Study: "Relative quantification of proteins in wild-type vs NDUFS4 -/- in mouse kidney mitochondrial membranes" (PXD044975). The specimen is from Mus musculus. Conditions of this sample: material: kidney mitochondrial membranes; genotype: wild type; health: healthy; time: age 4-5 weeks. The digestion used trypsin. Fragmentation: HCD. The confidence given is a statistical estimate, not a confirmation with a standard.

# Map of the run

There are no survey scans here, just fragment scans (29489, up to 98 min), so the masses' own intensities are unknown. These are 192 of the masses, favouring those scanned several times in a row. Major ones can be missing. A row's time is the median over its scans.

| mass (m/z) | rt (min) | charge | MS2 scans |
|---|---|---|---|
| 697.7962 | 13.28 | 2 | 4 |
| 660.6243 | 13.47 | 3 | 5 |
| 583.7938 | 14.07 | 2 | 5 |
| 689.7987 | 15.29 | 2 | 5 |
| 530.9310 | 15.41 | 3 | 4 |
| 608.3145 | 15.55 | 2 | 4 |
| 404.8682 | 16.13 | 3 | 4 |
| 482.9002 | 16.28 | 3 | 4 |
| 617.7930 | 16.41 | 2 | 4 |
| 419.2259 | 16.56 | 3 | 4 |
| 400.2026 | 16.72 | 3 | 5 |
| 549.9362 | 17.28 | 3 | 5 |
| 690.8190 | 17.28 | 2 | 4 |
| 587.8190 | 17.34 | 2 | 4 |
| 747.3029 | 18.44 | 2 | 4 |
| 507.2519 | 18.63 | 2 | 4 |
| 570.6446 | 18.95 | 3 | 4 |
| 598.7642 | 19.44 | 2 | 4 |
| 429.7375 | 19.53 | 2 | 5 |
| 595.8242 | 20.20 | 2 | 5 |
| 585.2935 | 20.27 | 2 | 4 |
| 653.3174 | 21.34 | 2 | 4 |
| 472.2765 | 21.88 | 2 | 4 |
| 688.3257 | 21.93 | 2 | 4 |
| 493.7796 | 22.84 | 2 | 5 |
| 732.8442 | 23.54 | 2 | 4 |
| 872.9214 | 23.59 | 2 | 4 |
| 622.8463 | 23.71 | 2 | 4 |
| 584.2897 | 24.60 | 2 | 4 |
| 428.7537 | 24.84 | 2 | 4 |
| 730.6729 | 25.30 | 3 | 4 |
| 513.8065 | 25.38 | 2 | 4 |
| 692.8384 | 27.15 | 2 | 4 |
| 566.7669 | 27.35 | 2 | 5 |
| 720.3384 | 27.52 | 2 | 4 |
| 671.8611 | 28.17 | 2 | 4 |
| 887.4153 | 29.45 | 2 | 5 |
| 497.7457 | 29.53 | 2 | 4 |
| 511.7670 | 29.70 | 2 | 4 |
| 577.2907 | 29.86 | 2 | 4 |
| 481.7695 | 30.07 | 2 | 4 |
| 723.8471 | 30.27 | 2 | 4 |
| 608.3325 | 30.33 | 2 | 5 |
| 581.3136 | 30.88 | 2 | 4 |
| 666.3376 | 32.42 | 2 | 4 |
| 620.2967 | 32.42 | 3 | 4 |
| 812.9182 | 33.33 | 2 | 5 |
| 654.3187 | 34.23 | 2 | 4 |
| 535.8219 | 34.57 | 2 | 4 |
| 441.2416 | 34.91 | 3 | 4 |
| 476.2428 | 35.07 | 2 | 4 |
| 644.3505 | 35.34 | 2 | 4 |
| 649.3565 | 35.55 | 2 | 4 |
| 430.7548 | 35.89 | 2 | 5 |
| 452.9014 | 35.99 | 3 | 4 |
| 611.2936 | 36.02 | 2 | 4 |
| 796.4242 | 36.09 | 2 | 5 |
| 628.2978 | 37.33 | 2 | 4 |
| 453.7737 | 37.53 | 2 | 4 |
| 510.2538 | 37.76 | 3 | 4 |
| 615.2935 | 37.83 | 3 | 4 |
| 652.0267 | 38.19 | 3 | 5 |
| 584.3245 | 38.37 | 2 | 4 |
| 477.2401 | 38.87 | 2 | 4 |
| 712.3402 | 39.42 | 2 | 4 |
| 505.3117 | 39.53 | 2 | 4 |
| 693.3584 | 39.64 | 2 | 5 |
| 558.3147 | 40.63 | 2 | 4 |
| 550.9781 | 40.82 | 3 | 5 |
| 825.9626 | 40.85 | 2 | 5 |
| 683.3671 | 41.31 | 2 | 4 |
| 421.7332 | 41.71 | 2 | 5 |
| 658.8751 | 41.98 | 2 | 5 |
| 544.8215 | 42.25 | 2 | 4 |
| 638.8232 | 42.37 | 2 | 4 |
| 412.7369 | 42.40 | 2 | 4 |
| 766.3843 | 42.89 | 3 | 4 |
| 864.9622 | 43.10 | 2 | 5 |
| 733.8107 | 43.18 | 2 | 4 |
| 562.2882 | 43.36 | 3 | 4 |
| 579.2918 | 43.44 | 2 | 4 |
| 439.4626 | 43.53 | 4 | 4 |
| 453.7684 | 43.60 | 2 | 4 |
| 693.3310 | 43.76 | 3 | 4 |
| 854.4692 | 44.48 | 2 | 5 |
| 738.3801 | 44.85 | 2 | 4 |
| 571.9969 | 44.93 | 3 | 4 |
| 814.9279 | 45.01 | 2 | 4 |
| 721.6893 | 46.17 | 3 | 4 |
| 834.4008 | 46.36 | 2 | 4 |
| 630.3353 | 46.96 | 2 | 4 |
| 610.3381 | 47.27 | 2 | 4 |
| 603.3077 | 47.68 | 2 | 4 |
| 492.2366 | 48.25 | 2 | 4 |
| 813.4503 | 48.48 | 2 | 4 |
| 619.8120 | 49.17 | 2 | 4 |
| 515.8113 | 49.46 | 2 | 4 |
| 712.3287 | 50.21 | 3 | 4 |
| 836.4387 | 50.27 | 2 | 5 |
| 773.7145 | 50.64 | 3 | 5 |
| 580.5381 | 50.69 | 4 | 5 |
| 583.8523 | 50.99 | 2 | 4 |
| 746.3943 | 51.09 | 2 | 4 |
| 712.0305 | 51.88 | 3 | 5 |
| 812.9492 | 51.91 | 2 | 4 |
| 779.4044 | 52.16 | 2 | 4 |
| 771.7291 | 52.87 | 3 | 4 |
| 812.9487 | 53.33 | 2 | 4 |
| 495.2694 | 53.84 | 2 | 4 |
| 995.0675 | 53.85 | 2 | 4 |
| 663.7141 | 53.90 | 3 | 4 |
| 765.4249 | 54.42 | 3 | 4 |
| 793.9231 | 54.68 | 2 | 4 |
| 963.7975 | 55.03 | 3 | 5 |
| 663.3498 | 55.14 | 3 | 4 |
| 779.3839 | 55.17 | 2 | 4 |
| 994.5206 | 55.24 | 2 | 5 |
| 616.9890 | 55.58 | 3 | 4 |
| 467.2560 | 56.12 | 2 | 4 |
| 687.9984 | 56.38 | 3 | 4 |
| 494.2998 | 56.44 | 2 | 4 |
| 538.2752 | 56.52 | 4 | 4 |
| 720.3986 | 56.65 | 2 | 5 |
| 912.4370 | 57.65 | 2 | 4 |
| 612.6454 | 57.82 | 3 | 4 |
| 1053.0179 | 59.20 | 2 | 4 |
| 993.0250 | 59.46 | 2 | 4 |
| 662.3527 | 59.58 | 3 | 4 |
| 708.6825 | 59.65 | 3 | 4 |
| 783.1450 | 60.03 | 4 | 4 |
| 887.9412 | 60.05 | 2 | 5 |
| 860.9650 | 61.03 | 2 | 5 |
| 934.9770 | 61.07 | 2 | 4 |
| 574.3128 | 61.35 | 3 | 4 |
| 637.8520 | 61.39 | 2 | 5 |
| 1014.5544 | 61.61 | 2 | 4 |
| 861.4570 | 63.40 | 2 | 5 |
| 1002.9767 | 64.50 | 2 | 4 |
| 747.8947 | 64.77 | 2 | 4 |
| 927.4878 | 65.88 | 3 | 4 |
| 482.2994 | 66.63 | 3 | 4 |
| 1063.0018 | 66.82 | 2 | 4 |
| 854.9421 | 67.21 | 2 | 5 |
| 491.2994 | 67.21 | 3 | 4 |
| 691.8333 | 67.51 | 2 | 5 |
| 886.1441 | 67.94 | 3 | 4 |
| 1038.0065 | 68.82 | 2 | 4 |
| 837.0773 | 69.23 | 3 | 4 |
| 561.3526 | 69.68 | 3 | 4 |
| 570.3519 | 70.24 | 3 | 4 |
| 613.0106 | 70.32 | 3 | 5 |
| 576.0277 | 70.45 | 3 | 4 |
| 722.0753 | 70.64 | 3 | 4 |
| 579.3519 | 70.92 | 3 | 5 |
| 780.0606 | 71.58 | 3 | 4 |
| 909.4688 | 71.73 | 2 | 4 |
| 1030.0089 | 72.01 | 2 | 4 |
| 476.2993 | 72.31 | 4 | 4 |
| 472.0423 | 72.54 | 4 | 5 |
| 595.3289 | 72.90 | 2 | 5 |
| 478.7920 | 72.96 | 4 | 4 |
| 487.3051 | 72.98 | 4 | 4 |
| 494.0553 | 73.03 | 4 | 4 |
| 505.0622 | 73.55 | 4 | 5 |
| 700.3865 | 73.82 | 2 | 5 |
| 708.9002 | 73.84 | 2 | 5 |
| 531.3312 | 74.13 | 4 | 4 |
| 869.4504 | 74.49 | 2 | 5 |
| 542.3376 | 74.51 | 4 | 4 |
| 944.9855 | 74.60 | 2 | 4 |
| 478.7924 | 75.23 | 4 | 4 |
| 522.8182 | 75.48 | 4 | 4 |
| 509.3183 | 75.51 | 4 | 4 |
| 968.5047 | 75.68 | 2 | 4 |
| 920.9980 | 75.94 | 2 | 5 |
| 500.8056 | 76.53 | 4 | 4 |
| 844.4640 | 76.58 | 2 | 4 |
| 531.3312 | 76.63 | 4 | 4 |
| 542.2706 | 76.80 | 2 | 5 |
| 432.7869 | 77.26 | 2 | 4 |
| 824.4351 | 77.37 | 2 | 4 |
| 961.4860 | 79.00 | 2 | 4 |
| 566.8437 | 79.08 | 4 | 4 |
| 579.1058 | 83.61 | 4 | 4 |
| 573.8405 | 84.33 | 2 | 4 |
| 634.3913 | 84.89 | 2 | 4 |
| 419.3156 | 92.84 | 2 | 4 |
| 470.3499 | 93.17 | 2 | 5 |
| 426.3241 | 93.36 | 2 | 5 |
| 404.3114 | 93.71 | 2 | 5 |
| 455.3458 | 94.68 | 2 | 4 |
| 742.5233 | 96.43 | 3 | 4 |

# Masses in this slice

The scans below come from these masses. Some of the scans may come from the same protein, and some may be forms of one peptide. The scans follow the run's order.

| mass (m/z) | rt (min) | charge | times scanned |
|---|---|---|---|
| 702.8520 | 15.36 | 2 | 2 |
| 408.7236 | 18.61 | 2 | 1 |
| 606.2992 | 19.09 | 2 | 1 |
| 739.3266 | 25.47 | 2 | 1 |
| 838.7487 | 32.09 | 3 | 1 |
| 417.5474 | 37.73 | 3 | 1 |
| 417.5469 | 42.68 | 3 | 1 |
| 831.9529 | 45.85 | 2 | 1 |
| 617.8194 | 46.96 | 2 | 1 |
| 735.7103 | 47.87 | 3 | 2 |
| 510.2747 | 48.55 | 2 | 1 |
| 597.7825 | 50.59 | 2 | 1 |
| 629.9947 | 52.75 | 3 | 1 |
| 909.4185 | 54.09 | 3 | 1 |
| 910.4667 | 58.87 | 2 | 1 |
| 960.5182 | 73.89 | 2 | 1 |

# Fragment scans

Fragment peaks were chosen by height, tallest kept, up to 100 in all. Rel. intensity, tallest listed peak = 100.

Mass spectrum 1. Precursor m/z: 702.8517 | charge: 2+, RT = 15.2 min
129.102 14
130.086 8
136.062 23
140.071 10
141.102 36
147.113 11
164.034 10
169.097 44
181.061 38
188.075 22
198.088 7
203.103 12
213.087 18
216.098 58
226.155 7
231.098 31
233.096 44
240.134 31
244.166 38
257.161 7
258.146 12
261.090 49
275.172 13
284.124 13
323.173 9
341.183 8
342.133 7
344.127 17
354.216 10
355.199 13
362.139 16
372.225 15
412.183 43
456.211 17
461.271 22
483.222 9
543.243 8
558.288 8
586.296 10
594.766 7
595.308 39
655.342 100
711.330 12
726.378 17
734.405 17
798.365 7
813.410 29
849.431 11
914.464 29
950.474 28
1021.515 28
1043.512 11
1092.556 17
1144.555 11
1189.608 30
Candidate: SQPAATDSSVSVQK - 99%
Ions assigned: 147.113 [y1] | 275.172 [y2] | 461.271 [y4] | 734.405 [y7] | 849.431 [y8] | 950.474 [y9] | 1021.515 [y10] | 1092.556 [y11] | 1189.608 [y12] | 595.308 [y12++] | 216.098 [b2] | 129.102 [y1-H2O] | 130.086 [y1-NH3] | 257.161 [y2-H2O] | 258.146 [y2-NH3] | 586.296 [y12-H2O++] | 198.088 [b2-H2O] | 240.134 [PAA internal] | 341.183 [PAAT internal] | 456.211 [PAATD internal] | 543.243 [PAATDS internal]

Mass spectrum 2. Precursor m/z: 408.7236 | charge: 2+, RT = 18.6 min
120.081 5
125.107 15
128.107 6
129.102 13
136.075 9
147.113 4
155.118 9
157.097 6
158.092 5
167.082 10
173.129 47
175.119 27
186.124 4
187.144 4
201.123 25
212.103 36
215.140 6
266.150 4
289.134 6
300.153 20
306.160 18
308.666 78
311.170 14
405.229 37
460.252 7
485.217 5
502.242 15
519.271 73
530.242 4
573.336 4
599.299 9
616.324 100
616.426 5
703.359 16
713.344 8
Candidate: LSPNVMR - 99%
Ions assigned: 175.119 [y1] | 306.160 [y2] | 405.229 [y3] | 519.271 [y4] | 616.324 [y5] | 308.666 [y5++] | 703.359 [y6] | 201.123 [b2] | 158.092 [y1-NH3] | 289.134 [y2-NH3] | 502.242 [y4-NH3] | 599.299 [y5-NH3] | 300.153 [y5-NH3++] | 173.129 [a2] | 212.103 [PN internal] | 311.170 [PNV internal]

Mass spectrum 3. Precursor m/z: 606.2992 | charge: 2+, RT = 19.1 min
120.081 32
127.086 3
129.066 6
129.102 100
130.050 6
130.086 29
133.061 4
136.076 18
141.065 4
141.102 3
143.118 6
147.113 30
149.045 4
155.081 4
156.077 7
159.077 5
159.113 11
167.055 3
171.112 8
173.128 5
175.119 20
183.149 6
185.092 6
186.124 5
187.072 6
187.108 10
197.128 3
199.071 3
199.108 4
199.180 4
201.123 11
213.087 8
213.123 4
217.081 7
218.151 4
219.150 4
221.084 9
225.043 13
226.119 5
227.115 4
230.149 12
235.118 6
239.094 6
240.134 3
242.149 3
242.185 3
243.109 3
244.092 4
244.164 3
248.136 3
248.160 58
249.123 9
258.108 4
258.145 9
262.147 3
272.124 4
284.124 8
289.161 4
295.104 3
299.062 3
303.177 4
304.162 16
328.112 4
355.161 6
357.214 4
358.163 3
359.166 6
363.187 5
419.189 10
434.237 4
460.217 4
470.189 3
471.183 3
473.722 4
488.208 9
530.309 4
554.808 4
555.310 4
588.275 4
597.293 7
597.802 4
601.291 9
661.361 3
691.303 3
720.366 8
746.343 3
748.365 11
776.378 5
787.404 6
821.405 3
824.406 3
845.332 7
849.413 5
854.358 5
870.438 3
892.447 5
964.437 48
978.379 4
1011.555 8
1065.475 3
Candidate: SRDELFTDTK - 99%
Ions assigned: 147.113 [y1] | 248.160 [y2] | 363.187 [y3] | 359.166 [b3] | 488.208 [b4] | 601.291 [b5] | 748.365 [b6] | 849.413 [b7] | 964.437 [b8] | 1065.475 [b9] | 129.102 [y1-H2O] | 130.086 [y1-NH3] | 230.149 [y2-H2O] | 227.115 [b2-NH3] | 471.183 [b4-NH3] | 473.722 [b8-H2O++] | 460.217 [a4] | 720.366 [a6] | 597.293 [parent-H2O++] | 358.163 [DEL internal] | 120.081 [immonium F]

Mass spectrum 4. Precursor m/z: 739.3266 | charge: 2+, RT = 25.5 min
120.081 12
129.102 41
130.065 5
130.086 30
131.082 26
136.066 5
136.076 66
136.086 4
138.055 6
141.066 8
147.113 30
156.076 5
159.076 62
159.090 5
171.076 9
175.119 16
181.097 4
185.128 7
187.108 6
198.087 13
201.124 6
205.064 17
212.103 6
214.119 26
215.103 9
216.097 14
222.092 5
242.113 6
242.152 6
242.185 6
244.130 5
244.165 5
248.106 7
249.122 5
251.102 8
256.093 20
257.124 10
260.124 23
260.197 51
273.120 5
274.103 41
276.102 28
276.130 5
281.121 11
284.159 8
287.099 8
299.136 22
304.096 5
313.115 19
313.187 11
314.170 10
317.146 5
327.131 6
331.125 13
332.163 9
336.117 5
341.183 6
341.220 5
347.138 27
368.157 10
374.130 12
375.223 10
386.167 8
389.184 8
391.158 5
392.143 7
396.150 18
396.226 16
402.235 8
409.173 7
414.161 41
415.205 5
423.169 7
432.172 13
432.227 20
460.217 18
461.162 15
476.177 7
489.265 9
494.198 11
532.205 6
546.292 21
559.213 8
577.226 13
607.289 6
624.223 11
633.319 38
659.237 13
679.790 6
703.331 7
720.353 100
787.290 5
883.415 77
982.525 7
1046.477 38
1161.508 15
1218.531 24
Candidate: TGTGDYYSSGNDLK - 99%
Ions assigned: 147.113 [y1] | 260.197 [y2] | 375.223 [y3] | 489.265 [y4] | 546.292 [y5] | 633.319 [y6] | 720.353 [y7] | 883.415 [y8] | 1046.477 [y9] | 1161.508 [y10] | 1218.531 [y11] | 159.076 [b2] | 260.124 [b3] | 317.146 [b4] | 432.172 [b5] | 129.102 [y1-H2O] | 130.086 [y1-NH3] | 242.185 [y2-H2O] | 703.331 [y7-NH3] | 679.790 [y13-H2O++] | 141.066 [b2-H2O] | 242.113 [b3-H2O] | 299.136 [b4-H2O] | 414.161 [b5-H2O] | 577.226 [b6-H2O] | 131.082 [a2] | 198.087 [GTG-H2O internal] | 216.097 [GTG internal] | 251.102 [YS internal] | 256.093 [TGD-H2O internal] | 274.103 [TGD internal] | 287.099 [GND internal] | 327.131 [YY internal] | 331.125 [GTGD internal] | 336.117 [GDY internal] | 374.130 [SGND internal] | 136.076 [immonium Y]

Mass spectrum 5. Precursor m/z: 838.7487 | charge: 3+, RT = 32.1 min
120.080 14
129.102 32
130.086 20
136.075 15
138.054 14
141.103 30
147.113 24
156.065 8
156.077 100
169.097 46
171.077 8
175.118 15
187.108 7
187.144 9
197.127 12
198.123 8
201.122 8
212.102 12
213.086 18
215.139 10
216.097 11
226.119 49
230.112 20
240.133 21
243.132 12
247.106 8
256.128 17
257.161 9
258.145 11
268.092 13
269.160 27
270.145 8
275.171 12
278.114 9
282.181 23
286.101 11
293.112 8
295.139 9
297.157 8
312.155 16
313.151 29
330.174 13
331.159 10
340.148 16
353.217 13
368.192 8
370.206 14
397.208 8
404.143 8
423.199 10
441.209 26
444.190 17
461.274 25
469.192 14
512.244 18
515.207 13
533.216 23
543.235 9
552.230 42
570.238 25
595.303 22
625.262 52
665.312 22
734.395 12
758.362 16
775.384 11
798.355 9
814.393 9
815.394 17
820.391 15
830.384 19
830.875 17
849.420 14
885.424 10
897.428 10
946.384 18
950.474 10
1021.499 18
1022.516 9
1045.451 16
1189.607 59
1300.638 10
Against scan 1, the neutral mass is about 1109.54 Da heavier. Shared peaks include that scan's y2, y4, y7, y8, y9, y10, y12 and y12++.
Candidate: DSTQTPAIAPQSQPAATDSSVSVQK - 90%
Ions assigned: 147.113 [y1] | 275.171 [y2] | 461.274 [y4] | 734.395 [y7] | 849.420 [y8] | 950.474 [y9] | 1021.499 [y10] | 1189.607 [y12] | 595.303 [y12++] | 815.394 [y16++] | 533.216 [b5] | 814.393 [b8] | 885.424 [b9] | 129.102 [y1-H2O] | 130.086 [y1-NH3] | 257.161 [y2-H2O] | 258.145 [y2-NH3] | 1300.638 [y13-NH3] | 758.362 [y15-NH3++] | 286.101 [b3-H2O] | 515.207 [b5-H2O] | 240.133 [PAA internal] | 270.145 [TPA internal] | 282.181 [PAI internal] | 295.139 [PQS-H2O internal] | 313.151 [PQS internal] | 331.159 [TQT internal] | 353.217 [PAIA internal] | 368.192 [QPAA internal] | 441.209 [PQSQ internal] | 543.235 [PAATDS internal]

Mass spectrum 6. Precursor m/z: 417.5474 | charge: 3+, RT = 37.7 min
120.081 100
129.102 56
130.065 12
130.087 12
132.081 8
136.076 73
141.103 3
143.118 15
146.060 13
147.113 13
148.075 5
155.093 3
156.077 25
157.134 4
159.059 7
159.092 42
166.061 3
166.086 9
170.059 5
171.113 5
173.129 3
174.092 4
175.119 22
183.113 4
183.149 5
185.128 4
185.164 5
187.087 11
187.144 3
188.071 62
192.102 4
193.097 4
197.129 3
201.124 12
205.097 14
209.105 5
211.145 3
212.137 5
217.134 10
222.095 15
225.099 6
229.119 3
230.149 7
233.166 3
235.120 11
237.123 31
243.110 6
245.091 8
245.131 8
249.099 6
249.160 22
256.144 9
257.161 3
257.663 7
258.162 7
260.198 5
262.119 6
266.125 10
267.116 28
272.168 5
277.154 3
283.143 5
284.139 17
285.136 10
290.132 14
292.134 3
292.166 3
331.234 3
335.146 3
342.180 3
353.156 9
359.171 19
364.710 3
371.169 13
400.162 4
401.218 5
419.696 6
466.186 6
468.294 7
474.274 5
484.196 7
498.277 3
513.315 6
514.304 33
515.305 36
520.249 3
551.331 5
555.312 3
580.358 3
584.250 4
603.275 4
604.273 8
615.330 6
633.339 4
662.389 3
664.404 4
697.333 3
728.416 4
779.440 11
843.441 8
Candidate: MYLDIM(+15.99)HALK - 90%
Ions assigned: 147.113 [y1] | 260.198 [y2] | 331.234 [y3] | 468.294 [y4] | 615.330 [y5] | 728.416 [y6] | 364.710 [y6++] | 843.441 [y7] | 129.102 [y1-H2O] | 130.087 [y1-NH3] | 551.331 [y5-CH4SO] | 779.440 [y7-CH4SO] | 267.116 [a2] | 136.076 [immonium Y]

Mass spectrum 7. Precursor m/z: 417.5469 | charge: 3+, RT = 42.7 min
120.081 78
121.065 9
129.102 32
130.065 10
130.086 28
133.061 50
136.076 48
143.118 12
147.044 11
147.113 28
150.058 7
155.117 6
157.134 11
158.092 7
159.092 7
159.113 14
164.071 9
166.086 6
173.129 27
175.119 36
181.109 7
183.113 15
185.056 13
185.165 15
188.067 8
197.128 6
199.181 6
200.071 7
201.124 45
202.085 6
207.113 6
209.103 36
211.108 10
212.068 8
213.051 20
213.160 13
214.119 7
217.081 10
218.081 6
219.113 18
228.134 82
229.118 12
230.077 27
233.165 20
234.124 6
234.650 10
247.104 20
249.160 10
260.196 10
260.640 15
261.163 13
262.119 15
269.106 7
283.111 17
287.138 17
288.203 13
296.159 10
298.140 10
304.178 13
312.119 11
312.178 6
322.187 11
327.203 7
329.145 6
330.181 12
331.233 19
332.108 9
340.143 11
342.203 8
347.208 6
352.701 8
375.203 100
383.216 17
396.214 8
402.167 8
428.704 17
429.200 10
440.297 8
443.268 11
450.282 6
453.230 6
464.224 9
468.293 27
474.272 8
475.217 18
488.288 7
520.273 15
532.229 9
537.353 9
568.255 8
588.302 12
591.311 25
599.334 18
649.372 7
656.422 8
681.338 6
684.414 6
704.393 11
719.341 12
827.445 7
The same precursor as scan 6, but 5 min later. A modification may sit on another residue here, which would move the fragments between the two sites. Shared peaks include that scan's y1, y2, y3 and y4.
Candidate: M(+15.99)YLDIMHALK - 85%
Ions assigned: 147.113 [y1] | 260.196 [y2] | 331.233 [y3] | 468.293 [y4] | 234.650 [y4++] | 599.334 [y5] | 827.445 [y7] | 129.102 [y1-H2O] | 130.086 [y1-NH3] | 450.282 [y4-H2O] | 475.217 [b4-CH4SO] | 588.302 [b5-CH4SO] | 719.341 [b6-CH4SO] | 283.111 [a2] | 396.214 [parent-CH4SO+++] | 136.076 [immonium Y]

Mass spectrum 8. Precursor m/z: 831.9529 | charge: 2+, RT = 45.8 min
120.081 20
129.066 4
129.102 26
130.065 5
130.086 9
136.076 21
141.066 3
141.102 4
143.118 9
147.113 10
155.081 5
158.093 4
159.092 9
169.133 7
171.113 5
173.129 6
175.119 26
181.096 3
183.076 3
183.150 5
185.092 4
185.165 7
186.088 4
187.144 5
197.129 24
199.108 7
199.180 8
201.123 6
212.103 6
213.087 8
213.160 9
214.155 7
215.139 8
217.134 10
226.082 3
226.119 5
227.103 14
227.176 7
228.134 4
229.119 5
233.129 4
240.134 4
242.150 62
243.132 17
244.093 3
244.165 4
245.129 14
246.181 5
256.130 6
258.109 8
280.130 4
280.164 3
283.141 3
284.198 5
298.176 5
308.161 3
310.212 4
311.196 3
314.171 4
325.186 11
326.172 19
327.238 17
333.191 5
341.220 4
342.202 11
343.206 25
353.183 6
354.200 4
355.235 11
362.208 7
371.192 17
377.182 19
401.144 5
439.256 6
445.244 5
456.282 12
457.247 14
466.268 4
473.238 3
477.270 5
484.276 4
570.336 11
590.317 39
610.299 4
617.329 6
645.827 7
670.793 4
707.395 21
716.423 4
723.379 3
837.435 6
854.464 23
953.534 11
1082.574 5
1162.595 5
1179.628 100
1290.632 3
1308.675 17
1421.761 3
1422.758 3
Candidate: AGLLEPEVFHLNPAR - 99%
Ions assigned: 175.119 [y1] | 343.206 [y3] | 457.247 [y4] | 570.336 [y5] | 707.395 [y6] | 854.464 [y7] | 953.534 [y8] | 477.270 [y8++] | 1082.574 [y9] | 1179.628 [y10] | 590.317 [y10++] | 1308.675 [y11] | 1421.761 [y12] | 129.066 [b2] | 242.150 [b3] | 355.235 [b4] | 484.276 [b5] | 158.093 [y1-NH3] | 837.435 [y7-NH3] | 1162.595 [y10-NH3] | 645.827 [y11-H2O++] | 466.268 [b5-H2O] | 214.155 [a3] | 327.238 [a4] | 456.282 [a5] | 143.118 [GL-CO internal] | 171.113 [GL internal] | 199.108 [EP-CO internal] | 199.180 [LL-CO internal] | 201.123 [EV-CO internal] | 212.103 [NP internal] | 215.139 [LE-CO internal] | 227.103 [EP internal] | 227.176 [LL internal] | 228.134 [LN internal] | 229.119 [EV internal] | 243.132 [LE internal] | 283.141 [NPA internal] | 284.198 [GLL internal] | 308.161 [PEV-H2O internal] | 325.186 [LNP internal] | 326.172 [PEV internal] | 473.238 [PEVF internal] | 610.299 [PEVFH internal] | 723.379 [PEVFHL internal] | 120.081 [immonium F] | 1422.758 [y12 M+1]

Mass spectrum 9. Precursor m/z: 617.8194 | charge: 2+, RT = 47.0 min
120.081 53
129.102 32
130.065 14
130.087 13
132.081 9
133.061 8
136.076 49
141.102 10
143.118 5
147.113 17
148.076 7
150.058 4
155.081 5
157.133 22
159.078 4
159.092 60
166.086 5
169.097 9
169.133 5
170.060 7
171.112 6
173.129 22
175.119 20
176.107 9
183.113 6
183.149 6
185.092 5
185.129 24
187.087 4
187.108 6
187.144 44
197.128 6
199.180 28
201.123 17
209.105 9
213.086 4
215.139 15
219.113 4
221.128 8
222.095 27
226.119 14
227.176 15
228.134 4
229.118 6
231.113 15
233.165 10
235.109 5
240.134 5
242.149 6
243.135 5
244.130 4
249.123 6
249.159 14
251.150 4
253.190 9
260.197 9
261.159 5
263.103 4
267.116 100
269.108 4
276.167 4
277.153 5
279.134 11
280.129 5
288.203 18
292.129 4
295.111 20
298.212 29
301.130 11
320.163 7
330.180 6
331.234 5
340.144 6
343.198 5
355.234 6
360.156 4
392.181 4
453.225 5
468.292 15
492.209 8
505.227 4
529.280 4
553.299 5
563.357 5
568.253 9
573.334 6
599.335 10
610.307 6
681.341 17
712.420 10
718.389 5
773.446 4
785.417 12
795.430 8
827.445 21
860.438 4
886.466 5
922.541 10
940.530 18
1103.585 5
Relative to scan 7, the neutral mass is about 15.99 Da lighter. Recurring here: scan 7's y1, y2, y3, y4, y5 and y7.
Candidate: MYLDIMHALK - 99%
Ions assigned: 147.113 [y1] | 260.197 [y2] | 331.234 [y3] | 468.292 [y4] | 599.335 [y5] | 712.420 [y6] | 827.445 [y7] | 940.530 [y8] | 1103.585 [y9] | 295.111 [b2] | 129.102 [y1-H2O] | 130.087 [y1-NH3] | 267.116 [a2] | 340.144 [MHA internal] | 360.156 [DIM internal] | 392.181 [YLD internal] | 453.225 [IMHA internal] | 136.076 [immonium Y]

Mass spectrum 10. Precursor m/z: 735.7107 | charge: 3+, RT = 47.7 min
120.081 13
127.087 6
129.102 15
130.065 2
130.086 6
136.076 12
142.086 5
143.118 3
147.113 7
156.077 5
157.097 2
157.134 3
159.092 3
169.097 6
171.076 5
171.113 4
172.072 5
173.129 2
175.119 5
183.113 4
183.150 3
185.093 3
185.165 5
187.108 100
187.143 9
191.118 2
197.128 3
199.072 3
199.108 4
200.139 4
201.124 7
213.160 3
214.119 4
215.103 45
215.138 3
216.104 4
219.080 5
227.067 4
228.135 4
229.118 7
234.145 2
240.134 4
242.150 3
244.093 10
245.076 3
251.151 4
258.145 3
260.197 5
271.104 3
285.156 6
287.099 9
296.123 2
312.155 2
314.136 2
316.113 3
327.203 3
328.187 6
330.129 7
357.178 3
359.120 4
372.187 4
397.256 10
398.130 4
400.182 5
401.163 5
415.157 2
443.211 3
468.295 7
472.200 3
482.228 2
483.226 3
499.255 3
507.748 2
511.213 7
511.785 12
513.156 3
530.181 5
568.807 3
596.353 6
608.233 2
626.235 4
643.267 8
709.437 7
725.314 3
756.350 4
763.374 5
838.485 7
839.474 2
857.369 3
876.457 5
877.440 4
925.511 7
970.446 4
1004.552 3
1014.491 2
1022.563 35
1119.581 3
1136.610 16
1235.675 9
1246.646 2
Candidate: DVLDQDGNIVNPSEIQAHLK - 99%
Ions assigned: 147.113 [y1] | 260.197 [y2] | 397.256 [y3] | 468.295 [y4] | 596.353 [y5] | 709.437 [y6] | 838.485 [y7] | 925.511 [y8] | 1022.563 [y9] | 511.785 [y9++] | 1136.610 [y10] | 568.807 [y10++] | 1235.675 [y11] | 215.103 [b2] | 328.187 [b3] | 443.211 [b4] | 857.369 [b8] | 970.446 [b9] | 129.102 [y1-H2O] | 130.086 [y1-NH3] | 1004.552 [y9-H2O] | 1119.581 [y10-NH3] | 725.314 [b7-H2O] | 187.108 [a2] | 157.097 [PS-CO internal] | 172.072 [GN internal] | 185.093 [PS internal] | 185.165 [VL-CO internal] | 200.139 [NI-CO internal] | 201.124 [LD-CO internal] | 213.160 [VL internal] | 214.119 [VN internal] | 228.135 [NI internal] | 229.118 [LD internal] | 242.150 [IQ internal] | 244.093 [DQ internal] | 251.151 [HL internal] | 285.156 [GNI internal] | 287.099 [DGN internal] | 296.123 [PSE-H2O internal] | 314.136 [PSE internal] | 327.203 [NIV internal] | 357.178 [LDQ internal] | 359.120 [DQD internal] | 400.182 [DGNI internal] | 415.157 [QDGN internal] | 216.104 [b2 M+1]

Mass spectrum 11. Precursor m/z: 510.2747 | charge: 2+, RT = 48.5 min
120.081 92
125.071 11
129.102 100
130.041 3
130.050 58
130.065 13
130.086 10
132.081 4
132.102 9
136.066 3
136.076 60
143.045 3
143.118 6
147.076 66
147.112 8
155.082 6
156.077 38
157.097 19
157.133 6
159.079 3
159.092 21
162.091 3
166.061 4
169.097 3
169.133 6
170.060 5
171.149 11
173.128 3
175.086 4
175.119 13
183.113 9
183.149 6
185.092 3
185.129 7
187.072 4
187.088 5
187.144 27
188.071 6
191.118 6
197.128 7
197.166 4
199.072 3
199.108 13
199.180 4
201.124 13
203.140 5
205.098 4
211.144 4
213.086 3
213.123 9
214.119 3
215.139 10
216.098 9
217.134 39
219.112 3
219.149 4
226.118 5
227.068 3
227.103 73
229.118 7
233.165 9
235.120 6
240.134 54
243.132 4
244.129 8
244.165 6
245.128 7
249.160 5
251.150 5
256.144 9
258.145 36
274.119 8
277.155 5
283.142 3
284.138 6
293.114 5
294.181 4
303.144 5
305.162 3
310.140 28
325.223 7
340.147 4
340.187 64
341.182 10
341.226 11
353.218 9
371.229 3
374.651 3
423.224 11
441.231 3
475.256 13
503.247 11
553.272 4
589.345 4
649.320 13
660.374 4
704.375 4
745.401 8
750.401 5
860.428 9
Candidate: GVTLPELYQ - 99%
Ions assigned: 147.076 [y1] | 310.140 [y2] | 423.224 [y3] | 649.320 [y5] | 157.097 [b2] | 258.145 [b3] | 371.229 [b4] | 130.050 [y1-NH3] | 293.114 [y2-NH3] | 240.134 [b3-H2O] | 353.218 [b4-H2O] | 129.102 [a2] | 340.187 [LPE internal] | 441.231 [TLPE internal] | 503.247 [PELY internal] | 136.076 [immonium Y]

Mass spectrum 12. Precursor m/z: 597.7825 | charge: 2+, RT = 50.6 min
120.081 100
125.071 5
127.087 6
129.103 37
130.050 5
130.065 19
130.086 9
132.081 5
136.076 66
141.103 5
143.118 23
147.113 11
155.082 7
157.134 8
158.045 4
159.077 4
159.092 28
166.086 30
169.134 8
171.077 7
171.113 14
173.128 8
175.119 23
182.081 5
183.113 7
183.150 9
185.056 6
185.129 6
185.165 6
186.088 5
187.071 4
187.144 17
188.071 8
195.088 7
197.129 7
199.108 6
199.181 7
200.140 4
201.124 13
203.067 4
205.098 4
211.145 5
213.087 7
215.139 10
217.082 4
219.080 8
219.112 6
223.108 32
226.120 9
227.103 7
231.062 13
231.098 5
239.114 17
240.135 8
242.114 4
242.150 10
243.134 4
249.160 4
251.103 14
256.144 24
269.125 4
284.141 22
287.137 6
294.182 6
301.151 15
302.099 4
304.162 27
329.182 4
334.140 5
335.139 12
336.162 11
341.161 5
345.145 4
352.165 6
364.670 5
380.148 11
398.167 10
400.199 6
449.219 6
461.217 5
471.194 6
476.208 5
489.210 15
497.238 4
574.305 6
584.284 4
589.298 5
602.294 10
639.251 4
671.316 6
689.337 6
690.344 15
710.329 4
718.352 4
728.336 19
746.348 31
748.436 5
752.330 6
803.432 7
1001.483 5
Candidate: HTSYISGPWF - 99%
Ions assigned: 166.086 [y1] | 352.165 [y2] | 449.219 [y3] | 239.114 [b2] | 489.210 [b4] | 602.294 [b5] | 746.348 [b7] | 471.194 [b4-H2O] | 584.284 [b5-H2O] | 671.316 [b6-H2O] | 336.162 [b6-H2O++] | 728.336 [b7-H2O] | 364.670 [b7-H2O++] | 461.217 [a4] | 718.352 [a7] | 242.114 [SGP internal] | 341.161 [GPW internal] | 120.081 [immonium F] | 136.076 [immonium Y] | 159.092 [immonium W]

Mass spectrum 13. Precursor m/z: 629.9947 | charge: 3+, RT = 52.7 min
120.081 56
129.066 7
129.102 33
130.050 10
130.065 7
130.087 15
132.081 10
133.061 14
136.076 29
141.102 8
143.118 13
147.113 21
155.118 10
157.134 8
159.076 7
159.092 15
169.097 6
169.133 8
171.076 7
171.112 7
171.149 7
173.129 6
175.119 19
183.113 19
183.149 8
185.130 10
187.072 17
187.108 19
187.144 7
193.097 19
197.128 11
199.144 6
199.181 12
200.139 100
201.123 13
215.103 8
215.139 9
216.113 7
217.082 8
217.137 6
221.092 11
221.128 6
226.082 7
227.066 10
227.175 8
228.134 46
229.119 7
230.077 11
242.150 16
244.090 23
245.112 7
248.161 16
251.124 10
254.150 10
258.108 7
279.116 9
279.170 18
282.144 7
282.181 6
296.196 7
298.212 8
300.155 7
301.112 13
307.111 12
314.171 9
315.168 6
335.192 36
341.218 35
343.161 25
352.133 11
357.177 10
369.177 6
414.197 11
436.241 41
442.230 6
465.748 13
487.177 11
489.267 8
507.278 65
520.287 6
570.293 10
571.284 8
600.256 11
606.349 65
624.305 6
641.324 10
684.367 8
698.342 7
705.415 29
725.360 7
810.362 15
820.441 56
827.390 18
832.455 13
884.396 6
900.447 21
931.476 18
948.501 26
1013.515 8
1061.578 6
Candidate: NLINDAGEIQDVVATSTK - 99%
Ions assigned: 147.113 [y1] | 248.161 [y2] | 335.192 [y3] | 436.241 [y4] | 507.278 [y5] | 606.349 [y6] | 705.415 [y7] | 820.441 [y8] | 948.501 [y9] | 1061.578 [y10] | 228.134 [b2] | 341.218 [b3] | 570.293 [b5] | 641.324 [b6] | 698.342 [b7] | 827.390 [b8] | 129.102 [y1-H2O] | 130.087 [y1-NH3] | 489.267 [y5-H2O] | 931.476 [y9-NH3] | 465.748 [y9-H2O++] | 624.305 [b6-NH3] | 810.362 [b8-NH3] | 200.139 [a2] | 129.066 [AG internal] | 143.118 [VA-CO internal] | 159.076 [DA-CO internal] | 171.112 [VA internal] | 171.149 [VV-CO internal] | 187.072 [DA internal] | 187.108 [DV-CO internal] | 199.144 [VV internal] | 199.181 [LI-CO internal] | 215.103 [DV internal] | 227.175 [LI internal] | 230.077 [ND internal] | 242.150 [IQ internal] | 258.108 [AGE internal] | 282.144 [GEI-H2O internal] | 300.155 [GEI internal] | 301.112 [NDA internal] | 314.171 [DVV internal] | 343.161 [IND internal] | 357.177 [IQD internal] | 414.197 [INDA internal] | 442.230 [QDVV internal]

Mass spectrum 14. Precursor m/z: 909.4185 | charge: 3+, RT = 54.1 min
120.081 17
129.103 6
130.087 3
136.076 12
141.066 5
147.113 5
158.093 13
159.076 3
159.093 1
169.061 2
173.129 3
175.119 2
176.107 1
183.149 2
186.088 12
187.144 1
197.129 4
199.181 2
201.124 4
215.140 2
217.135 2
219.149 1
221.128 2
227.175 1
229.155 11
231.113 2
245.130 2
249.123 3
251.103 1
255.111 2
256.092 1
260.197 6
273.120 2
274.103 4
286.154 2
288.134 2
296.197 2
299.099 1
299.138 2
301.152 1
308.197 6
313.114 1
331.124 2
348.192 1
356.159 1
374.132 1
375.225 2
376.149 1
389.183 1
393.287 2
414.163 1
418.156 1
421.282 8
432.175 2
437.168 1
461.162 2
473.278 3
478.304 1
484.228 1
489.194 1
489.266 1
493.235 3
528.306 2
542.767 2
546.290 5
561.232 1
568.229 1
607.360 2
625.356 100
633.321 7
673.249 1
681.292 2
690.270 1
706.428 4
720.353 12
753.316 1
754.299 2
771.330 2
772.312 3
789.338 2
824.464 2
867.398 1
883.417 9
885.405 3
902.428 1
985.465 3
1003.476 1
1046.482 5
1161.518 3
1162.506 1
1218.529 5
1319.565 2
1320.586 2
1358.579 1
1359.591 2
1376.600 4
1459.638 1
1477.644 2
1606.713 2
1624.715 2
Compared with scan 4, the neutral mass is about 1248.60 Da heavier. Shared peaks include scan 4's y4, y5, y6, y7, y8, y9, y10 and y11.
Candidate: NASTDNSVITVFTGTGDYYSSGNDLK - 99%
Ions assigned: 147.113 [y1] | 260.197 [y2] | 375.225 [y3] | 489.266 [y4] | 546.290 [y5] | 633.321 [y6] | 720.353 [y7] | 883.417 [y8] | 1046.482 [y9] | 1161.518 [y10] | 1218.529 [y11] | 1319.565 [y12] | 1376.600 [y13] | 1477.644 [y14] | 1624.715 [y15] | 186.088 [b2] | 273.120 [b3] | 489.194 [b5] | 690.270 [b7] | 789.338 [b8] | 902.428 [b9] | 1003.476 [b10] | 129.103 [y1-H2O] | 130.087 [y1-NH3] | 1358.579 [y13-H2O] | 1459.638 [y14-H2O] | 1606.713 [y15-H2O] | 169.061 [b2-NH3] | 255.111 [b3-H2O] | 256.092 [b3-NH3] | 356.159 [b4-H2O] | 673.249 [b7-NH3] | 771.330 [b8-H2O] | 772.312 [b8-NH3] | 885.405 [b9-NH3] | 985.465 [b10-H2O] | 158.093 [a2] | 141.066 [AS-H2O internal] | 159.076 [AS internal] | 173.129 [TV-CO internal] | 187.144 [IT-CO internal] | 197.129 [IT-H2O internal] | 201.124 [TV internal] | 215.140 [IT internal] | 221.128 [FT-CO internal] | 231.113 [FT-H2O internal] | 249.123 [FT internal] | 251.103 [YS internal] | 274.103 [TGD internal] | 301.152 [NSV internal] | 313.114 [TDN-H2O internal] | 331.124 [TDN internal] | 348.192 [TVF internal] | 374.132 [SGND internal] | 418.156 [STDN internal] | 437.168 [TGDY internal] | 120.081 [immonium F] | 136.076 [immonium Y] | 1359.591 [y13-H2O M+1]

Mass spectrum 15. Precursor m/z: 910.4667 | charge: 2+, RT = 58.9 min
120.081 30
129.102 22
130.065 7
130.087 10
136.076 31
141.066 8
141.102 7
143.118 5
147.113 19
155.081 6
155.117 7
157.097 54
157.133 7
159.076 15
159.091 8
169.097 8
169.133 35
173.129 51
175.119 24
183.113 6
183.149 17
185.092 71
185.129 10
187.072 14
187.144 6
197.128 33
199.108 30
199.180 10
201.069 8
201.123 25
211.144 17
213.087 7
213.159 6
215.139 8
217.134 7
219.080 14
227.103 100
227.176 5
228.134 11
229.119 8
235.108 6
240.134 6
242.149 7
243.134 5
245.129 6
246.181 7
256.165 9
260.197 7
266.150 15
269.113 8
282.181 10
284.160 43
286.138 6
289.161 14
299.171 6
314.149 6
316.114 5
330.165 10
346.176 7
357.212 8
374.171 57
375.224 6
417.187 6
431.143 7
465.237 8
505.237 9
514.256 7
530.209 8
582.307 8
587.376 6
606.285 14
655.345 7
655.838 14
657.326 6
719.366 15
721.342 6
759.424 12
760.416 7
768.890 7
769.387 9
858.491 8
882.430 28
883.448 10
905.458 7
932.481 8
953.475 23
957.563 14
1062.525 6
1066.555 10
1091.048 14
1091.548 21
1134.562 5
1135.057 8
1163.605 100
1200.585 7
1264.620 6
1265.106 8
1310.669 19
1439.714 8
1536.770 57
Candidate: SPVPEFPLAYLTSENR - 99%
Ions assigned: 175.119 [y1] | 289.161 [y2] | 505.237 [y4] | 606.285 [y5] | 719.366 [y6] | 882.430 [y7] | 953.475 [y8] | 1066.555 [y9] | 1163.605 [y10] | 582.307 [y10++] | 1310.669 [y11] | 655.838 [y11++] | 1439.714 [y12] | 1536.770 [y13] | 768.890 [y13++] | 185.092 [b2] | 284.160 [b3] | 657.326 [b6] | 266.150 [b3-H2O] | 157.097 [a2] | 256.165 [a3] | 282.181 [PLA internal] | 374.171 [PEF internal] | 465.237 [YLTS internal] | 655.345 [PEFPLA internal] | 120.081 [immonium F] | 136.076 [immonium Y] | 769.387 [y13++ M+1]

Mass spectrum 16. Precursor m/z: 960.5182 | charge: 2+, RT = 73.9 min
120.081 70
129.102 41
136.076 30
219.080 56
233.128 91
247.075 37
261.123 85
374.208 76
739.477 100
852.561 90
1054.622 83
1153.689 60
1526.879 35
Candidate: DMFPYLVSDIPIQLLR - 90%
Ions assigned: 739.477 [y6] | 852.561 [y7] | 1054.622 [y9] | 1153.689 [y10] | 1526.879 [y13] | 247.075 [b2] | 219.080 [a2] | 233.128 [PY-CO internal] | 261.123 [PY internal] | 374.208 [PYL internal] | 120.081 [immonium F] | 136.076 [immonium Y]

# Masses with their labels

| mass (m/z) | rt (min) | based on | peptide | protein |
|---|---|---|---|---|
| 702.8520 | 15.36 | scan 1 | SQPAATDSSVSVQK | Cpt2 |
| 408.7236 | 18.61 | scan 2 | LSPNVMR | Eci3 |
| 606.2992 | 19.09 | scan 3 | SRDELFTDTK | Cpt2 |
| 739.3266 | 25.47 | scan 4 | TGTGDYYSSGNDLK | Eci3 |
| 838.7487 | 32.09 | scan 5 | DSTQTPAIAPQSQPAATDSSVSVQK | Cpt2 |
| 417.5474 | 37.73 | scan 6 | MYLDIM(+15.99)HALK | Eci3 |
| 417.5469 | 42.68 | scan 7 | M(+15.99)YLDIMHALK | Eci3 |
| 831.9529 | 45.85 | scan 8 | AGLLEPEVFHLNPAR | Cpt2 |
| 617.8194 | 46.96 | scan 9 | MYLDIMHALK | Eci3 |
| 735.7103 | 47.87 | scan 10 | DVLDQDGNIVNPSEIQAHLK | Cpt2 |
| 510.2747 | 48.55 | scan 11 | GVTLPELYQ | Cpt2 |
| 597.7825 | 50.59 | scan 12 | HTSYISGPWF | Cpt2 |
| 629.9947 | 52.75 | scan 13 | NLINDAGEIQDVVATSTK | Eci3 |
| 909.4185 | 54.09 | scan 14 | NASTDNSVITVFTGTGDYYSSGNDLK | Eci3 |
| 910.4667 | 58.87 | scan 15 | SPVPEFPLAYLTSENR | Cpt2 |
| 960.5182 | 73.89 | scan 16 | DMFPYLVSDIPIQLLR | Cyp7b1 |

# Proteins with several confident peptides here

- Scans 1, 3, 5, 8, 10, 11, 12 and 15: 8 peptides of Carnitine O-palmitoyltransferase 2, mitochondrial (Cpt2, P52825). These scans cover residues 108-117, 168-182, 230-239, 255-274, 281-296, 390-414 and 567-575 of its 658 residues.
- Scans 2, 4, 6, 7, 9, 13 and 14: 5 peptides of Enoyl-CoA delta isomerase 3, peroxisomal (Eci3, Q78JN3). These scans cover residues 90-143 and 261-267 of its 317 residues.